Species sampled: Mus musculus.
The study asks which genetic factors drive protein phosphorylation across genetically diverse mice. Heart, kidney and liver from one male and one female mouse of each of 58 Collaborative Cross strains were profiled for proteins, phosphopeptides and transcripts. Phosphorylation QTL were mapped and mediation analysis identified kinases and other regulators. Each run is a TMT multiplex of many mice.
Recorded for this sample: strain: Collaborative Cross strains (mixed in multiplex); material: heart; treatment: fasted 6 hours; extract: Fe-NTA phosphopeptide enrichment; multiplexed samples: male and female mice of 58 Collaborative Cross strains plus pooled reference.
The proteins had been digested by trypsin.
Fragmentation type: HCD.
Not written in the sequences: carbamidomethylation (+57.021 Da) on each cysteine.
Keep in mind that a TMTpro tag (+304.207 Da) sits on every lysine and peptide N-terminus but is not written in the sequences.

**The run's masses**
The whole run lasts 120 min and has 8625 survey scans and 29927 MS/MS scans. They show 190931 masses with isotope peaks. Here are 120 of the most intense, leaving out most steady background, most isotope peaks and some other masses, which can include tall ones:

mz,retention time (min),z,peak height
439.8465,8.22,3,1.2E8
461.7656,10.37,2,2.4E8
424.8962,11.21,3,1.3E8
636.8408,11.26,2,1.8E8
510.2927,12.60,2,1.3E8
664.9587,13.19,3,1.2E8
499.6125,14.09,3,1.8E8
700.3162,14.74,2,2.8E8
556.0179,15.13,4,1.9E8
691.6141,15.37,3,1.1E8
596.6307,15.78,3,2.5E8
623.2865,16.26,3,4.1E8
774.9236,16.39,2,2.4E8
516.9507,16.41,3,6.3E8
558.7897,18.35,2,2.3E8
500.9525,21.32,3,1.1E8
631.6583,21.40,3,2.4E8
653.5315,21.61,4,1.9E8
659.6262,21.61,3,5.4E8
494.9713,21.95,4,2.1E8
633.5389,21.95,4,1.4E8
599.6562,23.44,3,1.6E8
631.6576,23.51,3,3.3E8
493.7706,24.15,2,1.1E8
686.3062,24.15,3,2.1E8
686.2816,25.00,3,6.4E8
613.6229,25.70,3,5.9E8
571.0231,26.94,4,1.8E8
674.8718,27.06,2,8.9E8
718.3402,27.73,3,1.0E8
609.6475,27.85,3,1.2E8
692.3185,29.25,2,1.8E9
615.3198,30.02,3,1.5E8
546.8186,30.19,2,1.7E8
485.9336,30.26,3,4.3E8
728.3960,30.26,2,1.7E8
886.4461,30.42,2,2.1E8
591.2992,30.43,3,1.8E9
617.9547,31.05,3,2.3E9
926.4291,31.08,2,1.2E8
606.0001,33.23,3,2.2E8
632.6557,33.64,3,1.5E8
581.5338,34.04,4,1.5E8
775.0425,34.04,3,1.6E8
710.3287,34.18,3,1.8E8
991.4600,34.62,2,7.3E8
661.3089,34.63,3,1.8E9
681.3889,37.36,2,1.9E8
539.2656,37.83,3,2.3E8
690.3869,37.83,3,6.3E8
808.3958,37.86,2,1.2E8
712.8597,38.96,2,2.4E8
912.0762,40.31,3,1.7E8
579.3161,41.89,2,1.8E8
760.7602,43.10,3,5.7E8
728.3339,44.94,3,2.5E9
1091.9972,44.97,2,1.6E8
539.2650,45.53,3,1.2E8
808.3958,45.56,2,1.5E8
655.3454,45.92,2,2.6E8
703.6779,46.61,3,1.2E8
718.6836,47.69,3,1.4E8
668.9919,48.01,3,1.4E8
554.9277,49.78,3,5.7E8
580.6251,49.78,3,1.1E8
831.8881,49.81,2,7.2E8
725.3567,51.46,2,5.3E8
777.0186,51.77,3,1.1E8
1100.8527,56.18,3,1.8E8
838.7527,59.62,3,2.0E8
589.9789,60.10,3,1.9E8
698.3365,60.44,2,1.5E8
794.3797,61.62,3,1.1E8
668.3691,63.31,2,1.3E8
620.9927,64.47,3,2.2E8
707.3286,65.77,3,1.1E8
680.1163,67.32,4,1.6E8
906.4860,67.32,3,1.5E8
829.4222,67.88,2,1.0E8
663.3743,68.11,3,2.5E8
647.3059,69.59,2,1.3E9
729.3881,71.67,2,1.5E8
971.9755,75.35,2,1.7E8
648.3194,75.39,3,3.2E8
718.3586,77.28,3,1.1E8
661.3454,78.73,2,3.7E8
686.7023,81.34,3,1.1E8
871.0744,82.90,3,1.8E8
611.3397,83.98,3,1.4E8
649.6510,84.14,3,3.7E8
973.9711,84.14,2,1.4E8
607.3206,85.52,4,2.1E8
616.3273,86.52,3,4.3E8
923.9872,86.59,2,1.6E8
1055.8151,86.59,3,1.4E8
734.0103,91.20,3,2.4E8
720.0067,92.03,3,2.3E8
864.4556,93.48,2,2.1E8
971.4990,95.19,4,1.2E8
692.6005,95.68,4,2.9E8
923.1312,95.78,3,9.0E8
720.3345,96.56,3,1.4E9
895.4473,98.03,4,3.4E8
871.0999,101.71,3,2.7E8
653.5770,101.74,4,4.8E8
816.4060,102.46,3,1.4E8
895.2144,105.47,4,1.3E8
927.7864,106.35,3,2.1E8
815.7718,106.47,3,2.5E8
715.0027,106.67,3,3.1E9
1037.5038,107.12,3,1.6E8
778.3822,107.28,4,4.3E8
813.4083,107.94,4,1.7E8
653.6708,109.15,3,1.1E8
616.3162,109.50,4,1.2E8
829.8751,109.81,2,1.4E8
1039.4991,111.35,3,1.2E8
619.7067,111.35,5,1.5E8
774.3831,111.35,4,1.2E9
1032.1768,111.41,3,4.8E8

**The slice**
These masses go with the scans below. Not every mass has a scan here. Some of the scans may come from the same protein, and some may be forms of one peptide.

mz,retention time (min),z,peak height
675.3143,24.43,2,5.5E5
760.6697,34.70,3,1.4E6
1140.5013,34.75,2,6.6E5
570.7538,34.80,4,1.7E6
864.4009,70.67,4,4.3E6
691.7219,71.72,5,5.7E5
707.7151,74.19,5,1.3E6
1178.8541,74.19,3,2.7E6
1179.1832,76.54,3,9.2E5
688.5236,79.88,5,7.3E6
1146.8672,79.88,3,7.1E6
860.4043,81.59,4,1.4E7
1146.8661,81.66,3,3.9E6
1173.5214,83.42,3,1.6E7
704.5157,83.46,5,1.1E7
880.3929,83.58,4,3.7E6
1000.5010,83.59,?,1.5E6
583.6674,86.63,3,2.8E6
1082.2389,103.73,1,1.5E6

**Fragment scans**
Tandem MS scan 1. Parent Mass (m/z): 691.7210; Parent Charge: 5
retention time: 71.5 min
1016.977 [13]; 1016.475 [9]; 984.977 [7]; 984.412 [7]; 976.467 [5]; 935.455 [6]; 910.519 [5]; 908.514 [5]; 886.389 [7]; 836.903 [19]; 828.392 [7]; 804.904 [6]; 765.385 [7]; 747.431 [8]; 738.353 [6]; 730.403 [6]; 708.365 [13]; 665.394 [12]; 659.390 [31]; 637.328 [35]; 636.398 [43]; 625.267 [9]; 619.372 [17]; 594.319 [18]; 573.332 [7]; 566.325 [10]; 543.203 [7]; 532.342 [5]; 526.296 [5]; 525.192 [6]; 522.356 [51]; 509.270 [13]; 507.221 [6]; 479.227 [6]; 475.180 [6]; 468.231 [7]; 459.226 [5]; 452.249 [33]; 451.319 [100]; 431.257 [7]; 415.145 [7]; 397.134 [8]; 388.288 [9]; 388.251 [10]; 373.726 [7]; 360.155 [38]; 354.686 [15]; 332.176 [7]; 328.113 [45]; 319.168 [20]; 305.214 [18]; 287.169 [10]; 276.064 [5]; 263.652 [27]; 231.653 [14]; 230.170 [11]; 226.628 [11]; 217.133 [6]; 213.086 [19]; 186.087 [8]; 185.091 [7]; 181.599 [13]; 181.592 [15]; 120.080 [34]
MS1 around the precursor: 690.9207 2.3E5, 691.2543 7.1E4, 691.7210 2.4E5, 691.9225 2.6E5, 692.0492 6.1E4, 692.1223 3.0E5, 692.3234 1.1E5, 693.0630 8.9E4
Peak assignments:
451.319 y1
522.356 y2
328.113 PDD internal
636.398 y3
360.155 PFD internal
637.328 b3
120.080 immonium F
452.249 b1
213.086 PD internal
836.903 b14-H3PO4 2+
305.214 whole tag
619.372 y3-NH3
708.365 b4
1016.977 b17-H3PO4 2+ M+1
509.270 b2
1016.475 b17-H3PO4 2+
747.431 y4-NH3
186.087 GQ internal
543.203 PDDSQ internal
185.091 PD-CO internal
415.145 PDDS internal
765.385 b5
573.332 b3-CH4SO
935.455 b7-H3PO4
475.180 DFPD internal
507.221 PFDF internal
Suggested sequence: M(+15.99)GQAGS(+79.97)TISNSHAQPFDFPDDSQNAK 65%; or M(+15.99)GQAGST(+79.97)ISNSHAQPFDFPDDSQNAK 15%

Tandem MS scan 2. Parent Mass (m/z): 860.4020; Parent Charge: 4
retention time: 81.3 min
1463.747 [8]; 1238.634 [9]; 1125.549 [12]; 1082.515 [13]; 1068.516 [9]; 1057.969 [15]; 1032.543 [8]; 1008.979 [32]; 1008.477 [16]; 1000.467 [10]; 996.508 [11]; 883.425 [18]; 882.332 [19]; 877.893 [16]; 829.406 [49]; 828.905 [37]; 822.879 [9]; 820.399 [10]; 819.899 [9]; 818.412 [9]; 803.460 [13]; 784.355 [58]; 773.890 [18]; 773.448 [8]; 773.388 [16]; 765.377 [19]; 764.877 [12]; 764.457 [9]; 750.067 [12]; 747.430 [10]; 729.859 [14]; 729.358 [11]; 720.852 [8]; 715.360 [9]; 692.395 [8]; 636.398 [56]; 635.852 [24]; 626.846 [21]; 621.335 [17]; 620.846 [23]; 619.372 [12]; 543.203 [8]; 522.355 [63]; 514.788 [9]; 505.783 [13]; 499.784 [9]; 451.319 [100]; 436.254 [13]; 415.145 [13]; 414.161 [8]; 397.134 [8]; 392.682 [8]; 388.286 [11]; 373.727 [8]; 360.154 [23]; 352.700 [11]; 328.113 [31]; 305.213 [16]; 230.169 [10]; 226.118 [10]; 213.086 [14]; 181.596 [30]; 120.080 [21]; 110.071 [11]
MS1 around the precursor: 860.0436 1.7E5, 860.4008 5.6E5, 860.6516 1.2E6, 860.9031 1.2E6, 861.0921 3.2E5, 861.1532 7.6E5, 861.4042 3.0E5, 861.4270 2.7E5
Peak assignments:
451.319 y1
522.355 y2
636.398 y3
829.406 b14-H3PO4 2+ M+1
828.905 b14-H3PO4 2+
1008.979 b17-H3PO4 2+ M+1
328.113 PDD internal
360.154 PFD internal
120.080 immonium F
765.377 b13-H3PO4 2+ M+1
621.335 b3
1008.477 b17-H3PO4 2+
877.893 b14 2+
305.213 whole tag
729.859 b12-H3PO4 2+ M+1
415.145 PDDS internal
436.254 b1
764.877 b13-H3PO4 2+
619.372 y3-NH3
729.358 b12-H3PO4 2+
110.071 immonium H
747.430 y4-NH3
818.412 b6-H3PO4
764.457 y4
720.852 y10 2+
543.203 PDDSQ internal
1032.543 b8-H3PO4
Suggested sequence: MGQAGS(+79.97)TISNSHAQPFDFPDDSQNAK 70%; or MGQAGST(+79.97)ISNSHAQPFDFPDDSQNAK 15%; or MGQAGSTISNS(+79.97)HAQPFDFPDDSQNAK 10%; or MGQAGSTIS(+79.97)NSHAQPFDFPDDSQNAK 5%

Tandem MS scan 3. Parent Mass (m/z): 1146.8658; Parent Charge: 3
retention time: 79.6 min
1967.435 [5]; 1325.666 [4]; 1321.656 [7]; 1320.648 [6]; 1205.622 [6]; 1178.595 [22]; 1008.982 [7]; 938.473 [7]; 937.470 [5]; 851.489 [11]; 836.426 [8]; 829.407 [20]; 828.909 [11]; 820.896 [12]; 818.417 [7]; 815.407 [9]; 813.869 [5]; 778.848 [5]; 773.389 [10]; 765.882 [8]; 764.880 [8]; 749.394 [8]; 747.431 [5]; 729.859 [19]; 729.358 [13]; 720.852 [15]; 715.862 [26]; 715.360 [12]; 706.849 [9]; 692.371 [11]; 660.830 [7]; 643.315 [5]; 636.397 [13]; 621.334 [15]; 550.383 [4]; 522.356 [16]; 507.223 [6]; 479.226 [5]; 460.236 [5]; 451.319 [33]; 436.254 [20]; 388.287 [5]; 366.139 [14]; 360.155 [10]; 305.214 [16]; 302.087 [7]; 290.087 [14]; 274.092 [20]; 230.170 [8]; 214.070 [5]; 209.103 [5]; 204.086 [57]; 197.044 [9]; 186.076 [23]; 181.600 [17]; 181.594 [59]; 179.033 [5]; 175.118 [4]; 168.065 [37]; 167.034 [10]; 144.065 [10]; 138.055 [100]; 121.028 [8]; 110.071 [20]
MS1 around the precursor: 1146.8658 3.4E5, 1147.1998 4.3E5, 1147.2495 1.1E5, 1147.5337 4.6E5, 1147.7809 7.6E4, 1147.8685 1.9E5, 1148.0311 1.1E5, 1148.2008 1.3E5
Peak assignments:
451.319 y1
1178.595 y8
436.254 b1
829.407 b14-H3PO4 2+ M+1
110.071 immonium H
729.859 b12-H3PO4 2+ M+1
305.214 whole tag
522.356 y2
621.334 b3
720.852 y10 2+
636.397 y3
729.358 b12-H3PO4 2+
692.371 b4
828.909 b14-H3PO4 2+
851.489 y5
360.155 PFD internal
836.426 b6
764.880 b13-H3PO4 2+
749.394 b5
1321.656 b11-H3PO4 M+1
818.417 b6-H2O
1320.648 b11-H3PO4
507.223 PFDF internal
747.431 y4-NH3
937.470 b7
813.869 b13 2+
1325.666 y9
Suggested sequence: MGQAGSTIS(+79.97)NSHAQPFDFPDDSQNAK 55%; or MGQAGSTISNS(+79.97)HAQPFDFPDDSQNAK 30%; or MGQAGST(+79.97)ISNSHAQPFDFPDDSQNAK 10%

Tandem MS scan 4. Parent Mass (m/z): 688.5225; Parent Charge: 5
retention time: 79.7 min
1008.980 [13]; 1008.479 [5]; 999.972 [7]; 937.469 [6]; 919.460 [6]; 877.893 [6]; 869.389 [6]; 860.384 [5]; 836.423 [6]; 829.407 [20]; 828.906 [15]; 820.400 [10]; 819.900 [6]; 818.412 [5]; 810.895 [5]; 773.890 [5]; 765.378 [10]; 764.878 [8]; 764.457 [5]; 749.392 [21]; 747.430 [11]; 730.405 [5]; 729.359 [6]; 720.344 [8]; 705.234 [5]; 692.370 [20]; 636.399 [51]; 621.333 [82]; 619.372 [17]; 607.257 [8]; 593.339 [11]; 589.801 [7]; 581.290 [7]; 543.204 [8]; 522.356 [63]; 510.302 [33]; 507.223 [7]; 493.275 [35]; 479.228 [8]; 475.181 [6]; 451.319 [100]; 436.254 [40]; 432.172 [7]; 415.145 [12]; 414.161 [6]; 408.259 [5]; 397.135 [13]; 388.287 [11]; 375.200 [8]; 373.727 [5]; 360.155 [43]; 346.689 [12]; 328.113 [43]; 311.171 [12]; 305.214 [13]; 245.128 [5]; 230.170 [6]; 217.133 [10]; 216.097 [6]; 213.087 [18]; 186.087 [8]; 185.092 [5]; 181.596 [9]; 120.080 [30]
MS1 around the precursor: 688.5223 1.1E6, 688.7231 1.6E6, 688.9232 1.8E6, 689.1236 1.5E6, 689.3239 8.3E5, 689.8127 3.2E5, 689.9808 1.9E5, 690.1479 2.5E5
Peak assignments:
451.319 y1
621.333 b3
522.356 y2
636.399 y3
360.155 PFD internal
328.113 PDD internal
436.254 b1
493.275 b2
120.080 immonium F
749.392 b5
829.407 b14-H3PO4 2+ M+1
692.370 b4
213.087 PD internal
619.372 y3-NH3
828.906 b14-H3PO4 2+
305.214 whole tag
1008.980 b17-H3PO4 2+ M+1
415.145 PDDS internal
593.339 a3
747.430 y4-NH3
765.378 b13-H3PO4 2+ M+1
217.133 PF-CO internal
186.087 GQ internal
764.878 b13-H3PO4 2+
543.204 PDDSQ internal
507.223 PFDF internal
589.801 y8 2+
581.290 y8-NH3 2+
836.423 b6
869.389 b14-NH3 2+
877.893 b14 2+
475.181 DFPD internal
216.097 SQ internal
729.359 b12-H3PO4 2+
919.460 b7-H2O
937.469 b7
1008.479 b17-H3PO4 2+
818.412 b6-H2O
764.457 y4
408.259 a1
185.092 PD-CO internal
245.128 PF internal
Suggested sequence: MGQAGSTIS(+79.97)NSHAQPFDFPDDSQNAK 55%; or MGQAGSTISNS(+79.97)HAQPFDFPDDSQNAK 40%

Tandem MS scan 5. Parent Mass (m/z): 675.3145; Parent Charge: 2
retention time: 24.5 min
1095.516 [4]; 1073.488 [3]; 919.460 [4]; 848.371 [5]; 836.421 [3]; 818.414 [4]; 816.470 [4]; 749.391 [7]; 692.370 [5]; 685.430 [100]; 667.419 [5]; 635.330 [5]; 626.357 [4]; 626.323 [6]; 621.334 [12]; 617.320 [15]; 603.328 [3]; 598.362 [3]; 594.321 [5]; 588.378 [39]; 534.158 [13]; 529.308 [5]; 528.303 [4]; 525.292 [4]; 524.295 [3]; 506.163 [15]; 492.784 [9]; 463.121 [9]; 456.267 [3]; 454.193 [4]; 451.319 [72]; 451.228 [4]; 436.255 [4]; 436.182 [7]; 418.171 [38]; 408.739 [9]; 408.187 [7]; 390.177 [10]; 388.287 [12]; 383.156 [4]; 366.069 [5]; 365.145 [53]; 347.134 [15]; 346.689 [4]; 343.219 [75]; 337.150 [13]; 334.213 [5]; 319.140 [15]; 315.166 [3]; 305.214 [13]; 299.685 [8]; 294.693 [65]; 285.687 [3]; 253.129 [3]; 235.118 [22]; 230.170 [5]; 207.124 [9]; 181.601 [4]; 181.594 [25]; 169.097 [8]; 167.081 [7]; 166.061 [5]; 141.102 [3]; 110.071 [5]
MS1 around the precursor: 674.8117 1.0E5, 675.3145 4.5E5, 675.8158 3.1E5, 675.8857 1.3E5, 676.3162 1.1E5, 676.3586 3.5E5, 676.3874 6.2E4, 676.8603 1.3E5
Peak assignments:
305.214 whole tag
621.334 b3
749.391 b5
626.323 prec-H3PO4 2+
692.370 b4
436.255 b1
919.460 b7-H2O
818.414 b6-H2O
315.166 y3-H3PO4
836.421 b6
603.328 b3-H2O
Suggested sequence: MGQAGSTIS(+79.97)N 65%

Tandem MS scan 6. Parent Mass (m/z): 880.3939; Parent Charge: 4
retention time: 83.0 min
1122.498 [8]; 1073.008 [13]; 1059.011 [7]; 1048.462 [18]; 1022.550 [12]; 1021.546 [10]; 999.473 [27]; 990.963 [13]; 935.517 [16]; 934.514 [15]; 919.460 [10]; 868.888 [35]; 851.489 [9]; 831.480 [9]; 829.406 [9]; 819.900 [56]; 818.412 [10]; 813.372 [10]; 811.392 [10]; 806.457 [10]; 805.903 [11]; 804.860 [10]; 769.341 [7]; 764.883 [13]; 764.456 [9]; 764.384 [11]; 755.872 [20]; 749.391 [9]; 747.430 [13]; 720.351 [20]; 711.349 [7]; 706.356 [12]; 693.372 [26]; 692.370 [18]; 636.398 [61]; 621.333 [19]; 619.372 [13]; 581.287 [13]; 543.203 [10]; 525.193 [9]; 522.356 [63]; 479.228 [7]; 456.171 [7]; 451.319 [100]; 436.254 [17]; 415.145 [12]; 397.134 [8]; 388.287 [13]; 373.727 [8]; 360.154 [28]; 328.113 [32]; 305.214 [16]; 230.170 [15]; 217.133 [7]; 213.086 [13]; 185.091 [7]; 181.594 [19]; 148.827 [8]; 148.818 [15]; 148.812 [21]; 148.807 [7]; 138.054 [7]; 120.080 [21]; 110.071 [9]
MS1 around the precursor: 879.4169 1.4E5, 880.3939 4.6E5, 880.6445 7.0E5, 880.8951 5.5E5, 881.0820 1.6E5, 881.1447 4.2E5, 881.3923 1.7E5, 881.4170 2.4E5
Peak assignments:
451.319 y1
522.356 y2
636.398 y3
868.888 b14-H3PO4 2+
328.113 PDD internal
360.154 PFD internal
120.080 immonium F
621.333 b3
1048.462 b17-H3PO4 2+
692.370 b4
436.254 b1
305.214 whole tag
747.430 y4-NH3
213.086 PD internal
619.372 y3-NH3
581.287 y8-NH3 2+
415.145 PDDS internal
919.460 b7-H3PO4
818.412 b6-H3PO4
543.203 PDDSQ internal
804.860 b13-H3PO4 2+
851.489 y5
110.071 immonium H
764.456 y4
749.391 b5
769.341 b12-H3PO4 2+
185.091 PD-CO internal
Suggested sequence: MGQAGS(+79.97)TIS(+79.97)NSHAQPFDFPDDSQNAK 35%; or MGQAGS(+79.97)TISNS(+79.97)HAQPFDFPDDSQNAK 35%; or MGQAGSTIS(+79.97)NS(+79.97)HAQPFDFPDDSQNAK 10%; or MGQAGST(+79.97)ISNS(+79.97)HAQPFDFPDDSQNAK 10%

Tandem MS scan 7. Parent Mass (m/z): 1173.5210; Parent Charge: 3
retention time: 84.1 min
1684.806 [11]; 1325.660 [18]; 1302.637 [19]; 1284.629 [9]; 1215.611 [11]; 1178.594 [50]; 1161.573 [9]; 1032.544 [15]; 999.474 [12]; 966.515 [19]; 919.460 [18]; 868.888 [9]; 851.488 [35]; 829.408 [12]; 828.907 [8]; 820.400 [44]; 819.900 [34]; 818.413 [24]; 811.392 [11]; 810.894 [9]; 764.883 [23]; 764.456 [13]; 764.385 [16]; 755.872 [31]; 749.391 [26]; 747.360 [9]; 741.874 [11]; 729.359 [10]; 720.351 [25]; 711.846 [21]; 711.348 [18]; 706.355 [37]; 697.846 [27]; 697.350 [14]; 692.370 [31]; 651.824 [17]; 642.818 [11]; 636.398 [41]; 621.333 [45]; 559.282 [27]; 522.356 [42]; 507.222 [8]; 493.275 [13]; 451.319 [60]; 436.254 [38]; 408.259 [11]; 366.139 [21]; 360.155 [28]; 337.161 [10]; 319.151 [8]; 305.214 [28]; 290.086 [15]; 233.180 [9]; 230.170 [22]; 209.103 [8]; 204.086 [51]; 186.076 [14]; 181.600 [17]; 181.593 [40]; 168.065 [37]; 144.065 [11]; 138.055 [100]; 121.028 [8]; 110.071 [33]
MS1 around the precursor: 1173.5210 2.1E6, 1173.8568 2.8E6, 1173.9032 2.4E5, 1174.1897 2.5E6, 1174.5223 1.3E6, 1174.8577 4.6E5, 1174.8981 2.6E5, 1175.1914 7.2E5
Peak assignments:
451.319 y1
1178.594 y8
621.333 b3
522.356 y2
636.398 y3
436.254 b1
851.488 y5
110.071 immonium H
692.370 b4
360.155 PFD internal
305.214 whole tag
749.391 b5
818.413 b6-H3PO4
711.846 y10-H2O 2+
966.515 y6
919.460 b7-H3PO4
1325.660 y9
1032.544 b8-H3PO4
764.456 y4
493.275 b2
1684.806 y12
408.259 a1
337.161 HAQ internal
868.888 b14-H3PO4 2+
1161.573 y8-NH3
507.222 PFDF internal
Suggested sequence: MGQAGS(+79.97)TISNS(+79.97)HAQPFDFPDDSQNAK 45%; or MGQAGS(+79.97)TIS(+79.97)NSHAQPFDFPDDSQNAK 20%; or MGQAGST(+79.97)ISNS(+79.97)HAQPFDFPDDSQNAK 15%; or MGQAGST(+79.97)IS(+79.97)NSHAQPFDFPDDSQNAK 5%

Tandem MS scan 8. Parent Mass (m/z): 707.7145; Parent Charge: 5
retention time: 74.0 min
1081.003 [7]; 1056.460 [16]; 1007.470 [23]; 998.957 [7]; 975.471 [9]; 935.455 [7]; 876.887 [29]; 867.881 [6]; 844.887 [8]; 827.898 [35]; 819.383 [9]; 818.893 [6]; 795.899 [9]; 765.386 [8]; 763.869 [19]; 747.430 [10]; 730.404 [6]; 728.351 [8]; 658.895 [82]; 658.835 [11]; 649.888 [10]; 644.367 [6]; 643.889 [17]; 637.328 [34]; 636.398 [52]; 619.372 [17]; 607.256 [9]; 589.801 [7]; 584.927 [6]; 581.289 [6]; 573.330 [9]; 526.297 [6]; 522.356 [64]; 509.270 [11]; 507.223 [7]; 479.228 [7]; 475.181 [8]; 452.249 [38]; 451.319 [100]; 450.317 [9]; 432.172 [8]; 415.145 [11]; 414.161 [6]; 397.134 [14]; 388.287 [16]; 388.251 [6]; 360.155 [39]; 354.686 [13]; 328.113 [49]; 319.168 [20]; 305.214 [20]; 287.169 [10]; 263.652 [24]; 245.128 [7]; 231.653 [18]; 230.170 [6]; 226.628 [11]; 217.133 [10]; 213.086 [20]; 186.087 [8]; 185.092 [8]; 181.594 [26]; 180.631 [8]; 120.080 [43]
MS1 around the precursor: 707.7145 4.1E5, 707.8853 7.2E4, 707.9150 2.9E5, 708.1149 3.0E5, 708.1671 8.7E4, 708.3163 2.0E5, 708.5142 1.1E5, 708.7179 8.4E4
Peak assignments:
451.319 y1
522.356 y2
636.398 y3
328.113 PDD internal
120.080 immonium F
360.155 PFD internal
452.249 b1
637.328 b3
876.887 b14-H3PO4 2+
305.214 whole tag
619.372 y3-NH3
1056.460 b17-H3PO4 2+
509.270 b2
415.145 PDDS internal
747.430 y4-NH3
573.330 b3-CH4SO
765.386 b5
475.181 DFPD internal
507.223 PFDF internal
589.801 y8 2+
935.455 b7-H3PO4
581.289 y8-NH3 2+
644.367 b4-CH4SO
Suggested sequence: M(+15.99)GQAGS(+79.97)TIS(+79.97)NSHAQPFDFPDDSQNAK 35%; or M(+15.99)GQAGS(+79.97)TISNS(+79.97)HAQPFDFPDDSQNAK 30%; or M(+15.99)GQAGST(+79.97)IS(+79.97)NSHAQPFDFPDDSQNAK 10%; or M(+15.99)GQAGSTIS(+79.97)NS(+79.97)HAQPFDFPDDSQNAK 5%

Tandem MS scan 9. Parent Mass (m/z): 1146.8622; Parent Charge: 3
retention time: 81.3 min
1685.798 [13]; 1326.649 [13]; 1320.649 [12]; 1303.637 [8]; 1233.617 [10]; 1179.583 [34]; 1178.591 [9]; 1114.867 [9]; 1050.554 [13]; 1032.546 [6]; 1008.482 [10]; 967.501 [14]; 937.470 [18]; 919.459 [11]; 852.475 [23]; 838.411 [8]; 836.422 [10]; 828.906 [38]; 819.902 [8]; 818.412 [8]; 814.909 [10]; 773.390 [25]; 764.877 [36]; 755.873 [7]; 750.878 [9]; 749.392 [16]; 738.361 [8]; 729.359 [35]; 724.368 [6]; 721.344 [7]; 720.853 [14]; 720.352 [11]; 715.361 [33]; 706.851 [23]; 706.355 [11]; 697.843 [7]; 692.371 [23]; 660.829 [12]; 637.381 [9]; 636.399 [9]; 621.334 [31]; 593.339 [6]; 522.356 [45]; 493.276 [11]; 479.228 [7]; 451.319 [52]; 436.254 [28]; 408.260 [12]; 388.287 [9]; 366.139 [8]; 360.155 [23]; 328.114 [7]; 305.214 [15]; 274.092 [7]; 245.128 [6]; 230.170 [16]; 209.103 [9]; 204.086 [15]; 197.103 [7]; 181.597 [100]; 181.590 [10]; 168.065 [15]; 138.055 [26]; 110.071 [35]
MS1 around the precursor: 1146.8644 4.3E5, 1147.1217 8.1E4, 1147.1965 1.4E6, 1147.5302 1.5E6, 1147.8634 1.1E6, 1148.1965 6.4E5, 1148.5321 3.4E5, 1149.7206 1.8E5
Peak assignments:
451.319 y1
522.356 y2
828.906 b14-H3PO4 2+
764.877 b13-H3PO4 2+
729.359 b12-H3PO4 2+
110.071 immonium H
621.334 b3
436.254 b1
360.155 PFD internal
692.371 b4
937.470 b7
749.392 b5
305.214 whole tag
720.853 y10 2+
1050.554 b8
1320.649 b11-H3PO4
408.260 a1
919.459 b7-H2O
493.276 b2
1008.482 b17-H3PO4 2+
836.422 b6
1233.617 b10-H3PO4
1178.591 y8
636.399 y3
209.103 HA internal
818.412 b6-H2O
328.114 PDD internal
1032.546 b8-H2O
593.339 a3
245.128 PF internal
Suggested sequence: MGQAGSTIS(+79.97)NSHAQPFDFPDDSQNAK 60%; or MGQAGSTISNS(+79.97)HAQPFDFPDDSQNAK 35%

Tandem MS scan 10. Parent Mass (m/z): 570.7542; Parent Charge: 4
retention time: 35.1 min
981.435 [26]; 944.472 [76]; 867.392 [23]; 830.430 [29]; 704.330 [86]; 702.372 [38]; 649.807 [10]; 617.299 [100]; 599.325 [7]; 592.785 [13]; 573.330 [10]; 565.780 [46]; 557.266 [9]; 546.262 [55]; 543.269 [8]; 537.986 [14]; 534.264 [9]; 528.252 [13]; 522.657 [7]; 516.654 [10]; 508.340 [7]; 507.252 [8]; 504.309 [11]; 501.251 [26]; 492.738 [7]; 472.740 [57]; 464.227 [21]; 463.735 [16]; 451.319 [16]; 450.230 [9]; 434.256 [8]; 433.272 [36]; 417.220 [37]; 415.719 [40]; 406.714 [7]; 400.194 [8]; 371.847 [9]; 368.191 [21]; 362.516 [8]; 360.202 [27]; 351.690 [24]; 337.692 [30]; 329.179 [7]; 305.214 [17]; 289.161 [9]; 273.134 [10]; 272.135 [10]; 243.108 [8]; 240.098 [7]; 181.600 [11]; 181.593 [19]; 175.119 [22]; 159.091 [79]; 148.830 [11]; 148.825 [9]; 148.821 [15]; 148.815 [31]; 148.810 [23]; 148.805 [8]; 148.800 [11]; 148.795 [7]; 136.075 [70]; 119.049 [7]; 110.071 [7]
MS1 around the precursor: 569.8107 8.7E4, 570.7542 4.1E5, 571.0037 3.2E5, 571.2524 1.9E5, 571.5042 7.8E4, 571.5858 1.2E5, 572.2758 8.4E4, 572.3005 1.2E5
Peak assignments:
617.299 y5
704.330 y6
159.091 immonium W
944.472 b6-H3PO4
136.075 immonium Y
546.262 y4
702.372 b4-H3PO4
417.220 y3
433.272 b1
830.430 b5-H3PO4
981.435 y8
867.392 y7
175.119 y1
305.214 whole tag
528.252 y4-H2O
504.309 b2
573.330 b3-H3PO4
272.135 y2-NH3
289.161 y2
400.194 y3-NH3
243.108 QN internal
Suggested sequence: QAS(+79.97)EQNWANYSAEQNR 99%

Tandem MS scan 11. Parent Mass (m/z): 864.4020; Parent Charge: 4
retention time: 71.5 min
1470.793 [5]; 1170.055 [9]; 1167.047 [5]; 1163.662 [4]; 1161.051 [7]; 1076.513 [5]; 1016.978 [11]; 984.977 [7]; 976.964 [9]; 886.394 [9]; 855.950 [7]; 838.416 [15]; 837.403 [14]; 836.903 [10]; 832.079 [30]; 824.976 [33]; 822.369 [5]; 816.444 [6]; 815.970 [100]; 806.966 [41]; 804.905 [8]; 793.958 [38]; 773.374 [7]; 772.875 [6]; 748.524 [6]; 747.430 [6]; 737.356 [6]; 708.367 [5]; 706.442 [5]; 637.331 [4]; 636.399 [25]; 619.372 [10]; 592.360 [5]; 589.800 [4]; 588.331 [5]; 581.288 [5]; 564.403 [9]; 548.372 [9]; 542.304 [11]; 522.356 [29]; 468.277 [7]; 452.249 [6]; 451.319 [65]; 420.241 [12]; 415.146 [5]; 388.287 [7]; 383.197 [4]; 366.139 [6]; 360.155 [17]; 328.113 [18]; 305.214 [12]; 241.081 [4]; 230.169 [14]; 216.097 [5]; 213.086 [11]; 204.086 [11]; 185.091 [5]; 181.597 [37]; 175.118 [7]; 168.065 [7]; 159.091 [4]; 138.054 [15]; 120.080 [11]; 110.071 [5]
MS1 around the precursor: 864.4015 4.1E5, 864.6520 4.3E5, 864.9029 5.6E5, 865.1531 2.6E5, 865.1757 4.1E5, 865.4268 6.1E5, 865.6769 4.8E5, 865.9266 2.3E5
Peak assignments:
451.319 y1
522.356 y2
636.399 y3
328.113 PDD internal
360.155 PFD internal
837.403 b14-H3PO4 2+ M+1
305.214 whole tag
120.080 immonium F
619.372 y3-NH3
836.903 b14-H3PO4 2+
773.374 b13-H3PO4 2+ M+1
747.430 y4-NH3
452.249 b1
772.875 b13-H3PO4 2+
737.356 b12-H3PO4 2+
708.367 b4
110.071 immonium H
415.146 PDDS internal
581.288 y8-NH3 2+
589.800 y8 2+
637.331 b3
Suggested sequence: M(+15.99)GQAGS(+79.97)TISNSHAQPFDFPDDSQNAK 50%; or M(+15.99)GQAGST(+79.97)ISNSHAQPFDFPDDSQNAK 15%; or M(+15.99)GQAGSTISNS(+79.97)HAQPFDFPDDSQNAK 10%; or M(+15.99)GQAGSTIS(+79.97)NSHAQPFDFPDDSQNAK 10%

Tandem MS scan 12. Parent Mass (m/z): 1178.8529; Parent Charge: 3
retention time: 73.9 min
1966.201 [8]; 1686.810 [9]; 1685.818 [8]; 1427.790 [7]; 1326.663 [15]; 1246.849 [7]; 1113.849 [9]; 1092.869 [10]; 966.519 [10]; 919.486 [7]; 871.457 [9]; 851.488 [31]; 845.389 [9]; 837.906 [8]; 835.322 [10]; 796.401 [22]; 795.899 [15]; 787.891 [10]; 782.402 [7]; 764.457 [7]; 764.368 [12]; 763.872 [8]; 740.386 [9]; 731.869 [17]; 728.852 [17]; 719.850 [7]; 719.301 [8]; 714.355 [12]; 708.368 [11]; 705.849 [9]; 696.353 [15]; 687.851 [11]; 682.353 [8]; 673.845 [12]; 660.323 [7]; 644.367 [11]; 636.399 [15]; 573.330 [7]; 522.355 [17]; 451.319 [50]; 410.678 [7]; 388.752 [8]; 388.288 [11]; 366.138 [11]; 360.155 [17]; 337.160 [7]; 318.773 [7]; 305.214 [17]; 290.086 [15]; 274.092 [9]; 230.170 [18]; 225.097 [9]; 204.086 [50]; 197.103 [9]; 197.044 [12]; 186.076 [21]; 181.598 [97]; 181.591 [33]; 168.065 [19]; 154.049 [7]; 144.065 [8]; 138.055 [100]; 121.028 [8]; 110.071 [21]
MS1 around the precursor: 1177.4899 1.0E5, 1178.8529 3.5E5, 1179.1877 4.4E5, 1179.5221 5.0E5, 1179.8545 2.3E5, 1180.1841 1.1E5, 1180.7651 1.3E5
Peak assignments:
451.319 y1
851.488 y5
110.071 immonium H
522.355 y2
305.214 whole tag
636.399 y3
644.367 b4-CH4SO
708.368 b4
966.519 y6
573.330 b3-CH4SO
764.457 y4
Suggested sequence: M(+15.99)GQAGS(+79.97)TISNS(+79.97)HAQPFDFPDDSQNAK 25%; or M(+15.99)GQAGS(+79.97)TIS(+79.97)NSHAQPFDFPDDSQNAK 25%; or M(+15.99)GQAGS(+79.97)T(+79.97)ISNSHAQPFDFPDDSQNAK 15%; or M(+15.99)GQAGST(+79.97)ISNS(+79.97)HAQPFDFPDDSQNAK 5%

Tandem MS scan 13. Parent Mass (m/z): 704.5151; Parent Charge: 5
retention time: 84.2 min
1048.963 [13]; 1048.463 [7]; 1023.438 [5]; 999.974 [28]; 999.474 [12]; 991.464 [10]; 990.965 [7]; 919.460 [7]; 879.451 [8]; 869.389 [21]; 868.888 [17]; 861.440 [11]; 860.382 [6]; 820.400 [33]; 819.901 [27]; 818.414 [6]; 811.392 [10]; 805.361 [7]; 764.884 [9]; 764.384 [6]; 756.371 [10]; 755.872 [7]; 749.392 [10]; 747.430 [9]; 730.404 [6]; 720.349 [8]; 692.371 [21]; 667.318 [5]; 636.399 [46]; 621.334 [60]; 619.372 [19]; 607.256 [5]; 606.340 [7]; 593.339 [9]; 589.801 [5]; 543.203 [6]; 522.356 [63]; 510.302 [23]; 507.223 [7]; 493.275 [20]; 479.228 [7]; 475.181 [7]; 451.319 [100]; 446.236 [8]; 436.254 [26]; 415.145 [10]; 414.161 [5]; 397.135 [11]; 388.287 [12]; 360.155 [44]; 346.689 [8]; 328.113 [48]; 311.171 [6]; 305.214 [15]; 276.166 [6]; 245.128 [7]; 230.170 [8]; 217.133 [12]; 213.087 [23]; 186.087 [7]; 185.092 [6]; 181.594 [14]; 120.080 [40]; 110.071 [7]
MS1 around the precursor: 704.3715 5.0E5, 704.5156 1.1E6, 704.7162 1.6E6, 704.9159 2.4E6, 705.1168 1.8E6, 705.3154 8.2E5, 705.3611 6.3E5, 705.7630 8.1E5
Peak assignments:
451.319 y1
522.356 y2
621.334 b3
328.113 PDD internal
636.399 y3
360.155 PFD internal
120.080 immonium F
436.254 b1
213.087 PD internal
869.389 b14-H3PO4 2+ M+1
692.371 b4
493.275 b2
619.372 y3-NH3
868.888 b14-H3PO4 2+
305.214 whole tag
1048.963 b17-H3PO4 2+ M+1
217.133 PF-CO internal
415.145 PDDS internal
749.392 b5
593.339 a3
747.430 y4-NH3
186.087 GQ internal
475.181 DFPD internal
1048.463 b17-H3PO4 2+
245.128 PF internal
507.223 PFDF internal
110.071 immonium H
919.460 b7-H3PO4
543.203 PDDSQ internal
818.414 b6-H3PO4
185.092 PD-CO internal
589.801 y8 2+
Suggested sequence: MGQAGS(+79.97)TIS(+79.97)NSHAQPFDFPDDSQNAK 40%; or MGQAGS(+79.97)TISNS(+79.97)HAQPFDFPDDSQNAK 35%; or MGQAGST(+79.97)IS(+79.97)NSHAQPFDFPDDSQNAK 10%; or MGQAGST(+79.97)ISNS(+79.97)HAQPFDFPDDSQNAK 5%

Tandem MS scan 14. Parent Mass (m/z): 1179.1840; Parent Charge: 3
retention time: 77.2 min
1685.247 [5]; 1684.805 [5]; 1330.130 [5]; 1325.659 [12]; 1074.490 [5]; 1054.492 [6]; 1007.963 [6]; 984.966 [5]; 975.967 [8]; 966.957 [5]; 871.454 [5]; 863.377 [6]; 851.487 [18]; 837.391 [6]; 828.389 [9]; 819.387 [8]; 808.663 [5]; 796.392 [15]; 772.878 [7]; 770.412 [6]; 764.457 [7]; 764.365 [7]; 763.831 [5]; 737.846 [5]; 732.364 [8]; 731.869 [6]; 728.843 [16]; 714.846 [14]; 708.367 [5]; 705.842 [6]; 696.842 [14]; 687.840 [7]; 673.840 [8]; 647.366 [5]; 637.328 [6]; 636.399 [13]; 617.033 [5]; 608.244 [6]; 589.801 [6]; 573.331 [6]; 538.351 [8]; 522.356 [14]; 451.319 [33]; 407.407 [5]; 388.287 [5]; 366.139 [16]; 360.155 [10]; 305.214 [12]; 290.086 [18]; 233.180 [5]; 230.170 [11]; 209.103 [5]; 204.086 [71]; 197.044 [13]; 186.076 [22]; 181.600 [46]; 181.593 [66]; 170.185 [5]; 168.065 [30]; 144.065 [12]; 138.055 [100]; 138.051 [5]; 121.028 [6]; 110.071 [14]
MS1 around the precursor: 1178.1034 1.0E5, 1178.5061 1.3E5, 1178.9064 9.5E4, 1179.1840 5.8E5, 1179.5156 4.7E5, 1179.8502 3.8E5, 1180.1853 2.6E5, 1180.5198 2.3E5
Peak assignments:
451.319 y1
851.487 y5
110.071 immonium H
522.356 y2
636.399 y3
305.214 whole tag
1325.659 y9
764.457 y4
573.331 b3-CH4SO
637.328 b3
589.801 y8 2+
1054.492 y16 2+
1684.805 y12
708.367 b4
Suggested sequence: M(+15.99)GQAGS(+79.97)TIS(+79.97)NSHAQPFDFPDDSQNAK picked at isotope +1 25%; or M(+15.99)GQAGS(+79.97)T(+79.97)ISNSHAQPFDFPDDSQNAK picked at isotope +1 20%; or M(+15.99)GQAGS(+79.97)TISNS(+79.97)HAQPFDFPDDSQNAK picked at isotope +1 15%; or M(+15.99)GQAGST(+79.97)IS(+79.97)N(+0.98)SHAQPFDFPDDSQNAK 10%

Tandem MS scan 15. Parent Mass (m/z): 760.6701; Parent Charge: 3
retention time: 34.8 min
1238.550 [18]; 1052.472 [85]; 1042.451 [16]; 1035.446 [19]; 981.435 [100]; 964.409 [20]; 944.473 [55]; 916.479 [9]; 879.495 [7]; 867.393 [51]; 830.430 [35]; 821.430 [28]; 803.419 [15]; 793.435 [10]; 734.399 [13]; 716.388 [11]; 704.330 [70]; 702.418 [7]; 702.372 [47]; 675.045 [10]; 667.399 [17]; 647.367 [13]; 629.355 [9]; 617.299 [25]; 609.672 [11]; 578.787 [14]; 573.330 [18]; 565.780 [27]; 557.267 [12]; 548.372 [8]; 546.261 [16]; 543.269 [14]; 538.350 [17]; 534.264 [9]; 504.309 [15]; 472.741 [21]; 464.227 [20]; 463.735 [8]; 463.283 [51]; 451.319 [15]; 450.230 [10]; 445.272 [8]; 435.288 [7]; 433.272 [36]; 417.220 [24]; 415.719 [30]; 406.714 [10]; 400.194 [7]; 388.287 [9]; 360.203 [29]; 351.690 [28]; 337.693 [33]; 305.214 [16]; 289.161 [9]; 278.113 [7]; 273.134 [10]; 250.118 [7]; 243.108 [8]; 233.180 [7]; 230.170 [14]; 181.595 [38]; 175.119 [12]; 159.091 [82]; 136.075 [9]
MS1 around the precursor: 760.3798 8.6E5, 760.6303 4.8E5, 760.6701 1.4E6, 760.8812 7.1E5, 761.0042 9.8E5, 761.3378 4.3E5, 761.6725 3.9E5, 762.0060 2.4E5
The same neutral mass as scan 10, at another charge and at about the same time. Recurring here: scan 10's y1, y2, y3, y4, y5, y6, y7 and y8.
Peak assignments:
981.435 y8
1052.472 y9
159.091 immonium W
704.330 y6
944.473 b6-H3PO4
867.393 y7
702.372 b4-H3PO4
433.272 b1
830.430 b5-H3PO4
617.299 y5
417.220 y3
964.409 y8-NH3
1035.446 y9-NH3
1238.550 y10
573.330 b3-H3PO4
1042.451 b6
546.261 y4
305.214 whole tag
504.309 b2
175.119 y1
136.075 immonium Y
289.161 y2
243.108 QN internal
400.194 y3-NH3
278.113 NY internal
250.118 NY-CO internal
Suggested sequence: QAS(+79.97)EQNWANYSAEQNR 99%

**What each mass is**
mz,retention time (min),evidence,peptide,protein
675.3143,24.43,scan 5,MGQAGSTIS(+79.97)N (uncertain),"Gja1, if the peptide is right"
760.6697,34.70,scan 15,QAS(+79.97)EQNWANYSAEQNR,Gja1
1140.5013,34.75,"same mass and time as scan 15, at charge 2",QAS(+79.97)EQNWANYSAEQNR,Gja1
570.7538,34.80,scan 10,QAS(+79.97)EQNWANYSAEQNR,Gja1
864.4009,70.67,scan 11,M(+15.99)GQAGS(+79.97)TISNSHAQPFDFPDDSQNAK (site uncertain),Gja1
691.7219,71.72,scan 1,M(+15.99)GQAGS(+79.97)TISNSHAQPFDFPDDSQNAK (site uncertain),Gja1
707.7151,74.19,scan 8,M(+15.99)GQAGS(+79.97)TIS(+79.97)NSHAQPFDFPDDSQNAK (only a guess),"Gja1, if the peptide is right"
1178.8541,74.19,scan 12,M(+15.99)GQAGS(+79.97)TISNS(+79.97)HAQPFDFPDDSQNAK (only a guess),"Gja1, if the peptide is right"
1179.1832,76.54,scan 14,M(+15.99)GQAGS(+79.97)TIS(+79.97)NSHAQPFDFPDDSQNAK picked at isotope +1 (only a guess),"Gja1, if the peptide is right"
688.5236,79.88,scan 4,MGQAGSTIS(+79.97)NSHAQPFDFPDDSQNAK (site uncertain),Gja1
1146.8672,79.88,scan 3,MGQAGSTIS(+79.97)NSHAQPFDFPDDSQNAK (site uncertain),Gja1
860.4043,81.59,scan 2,MGQAGS(+79.97)TISNSHAQPFDFPDDSQNAK (site uncertain),Gja1
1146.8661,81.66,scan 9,MGQAGSTIS(+79.97)NSHAQPFDFPDDSQNAK (site uncertain),Gja1
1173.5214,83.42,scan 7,MGQAGS(+79.97)TISNS(+79.97)HAQPFDFPDDSQNAK (site uncertain),Gja1
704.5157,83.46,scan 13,MGQAGS(+79.97)TIS(+79.97)NSHAQPFDFPDDSQNAK (site uncertain),Gja1
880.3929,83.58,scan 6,MGQAGS(+79.97)TIS(+79.97)NSHAQPFDFPDDSQNAK (site uncertain),Gja1
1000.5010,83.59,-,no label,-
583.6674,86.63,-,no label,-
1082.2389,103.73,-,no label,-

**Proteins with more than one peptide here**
- Scans 1, 2, 3, 4, 6, 7, 9, 10, 11, 13 and 15: 2 peptides of Gap junction alpha-1 protein (Gja1, P23242). These scans cover residues 304-345 of its 382 residues. Scans 5, 8, 12 and 14 may belong here too.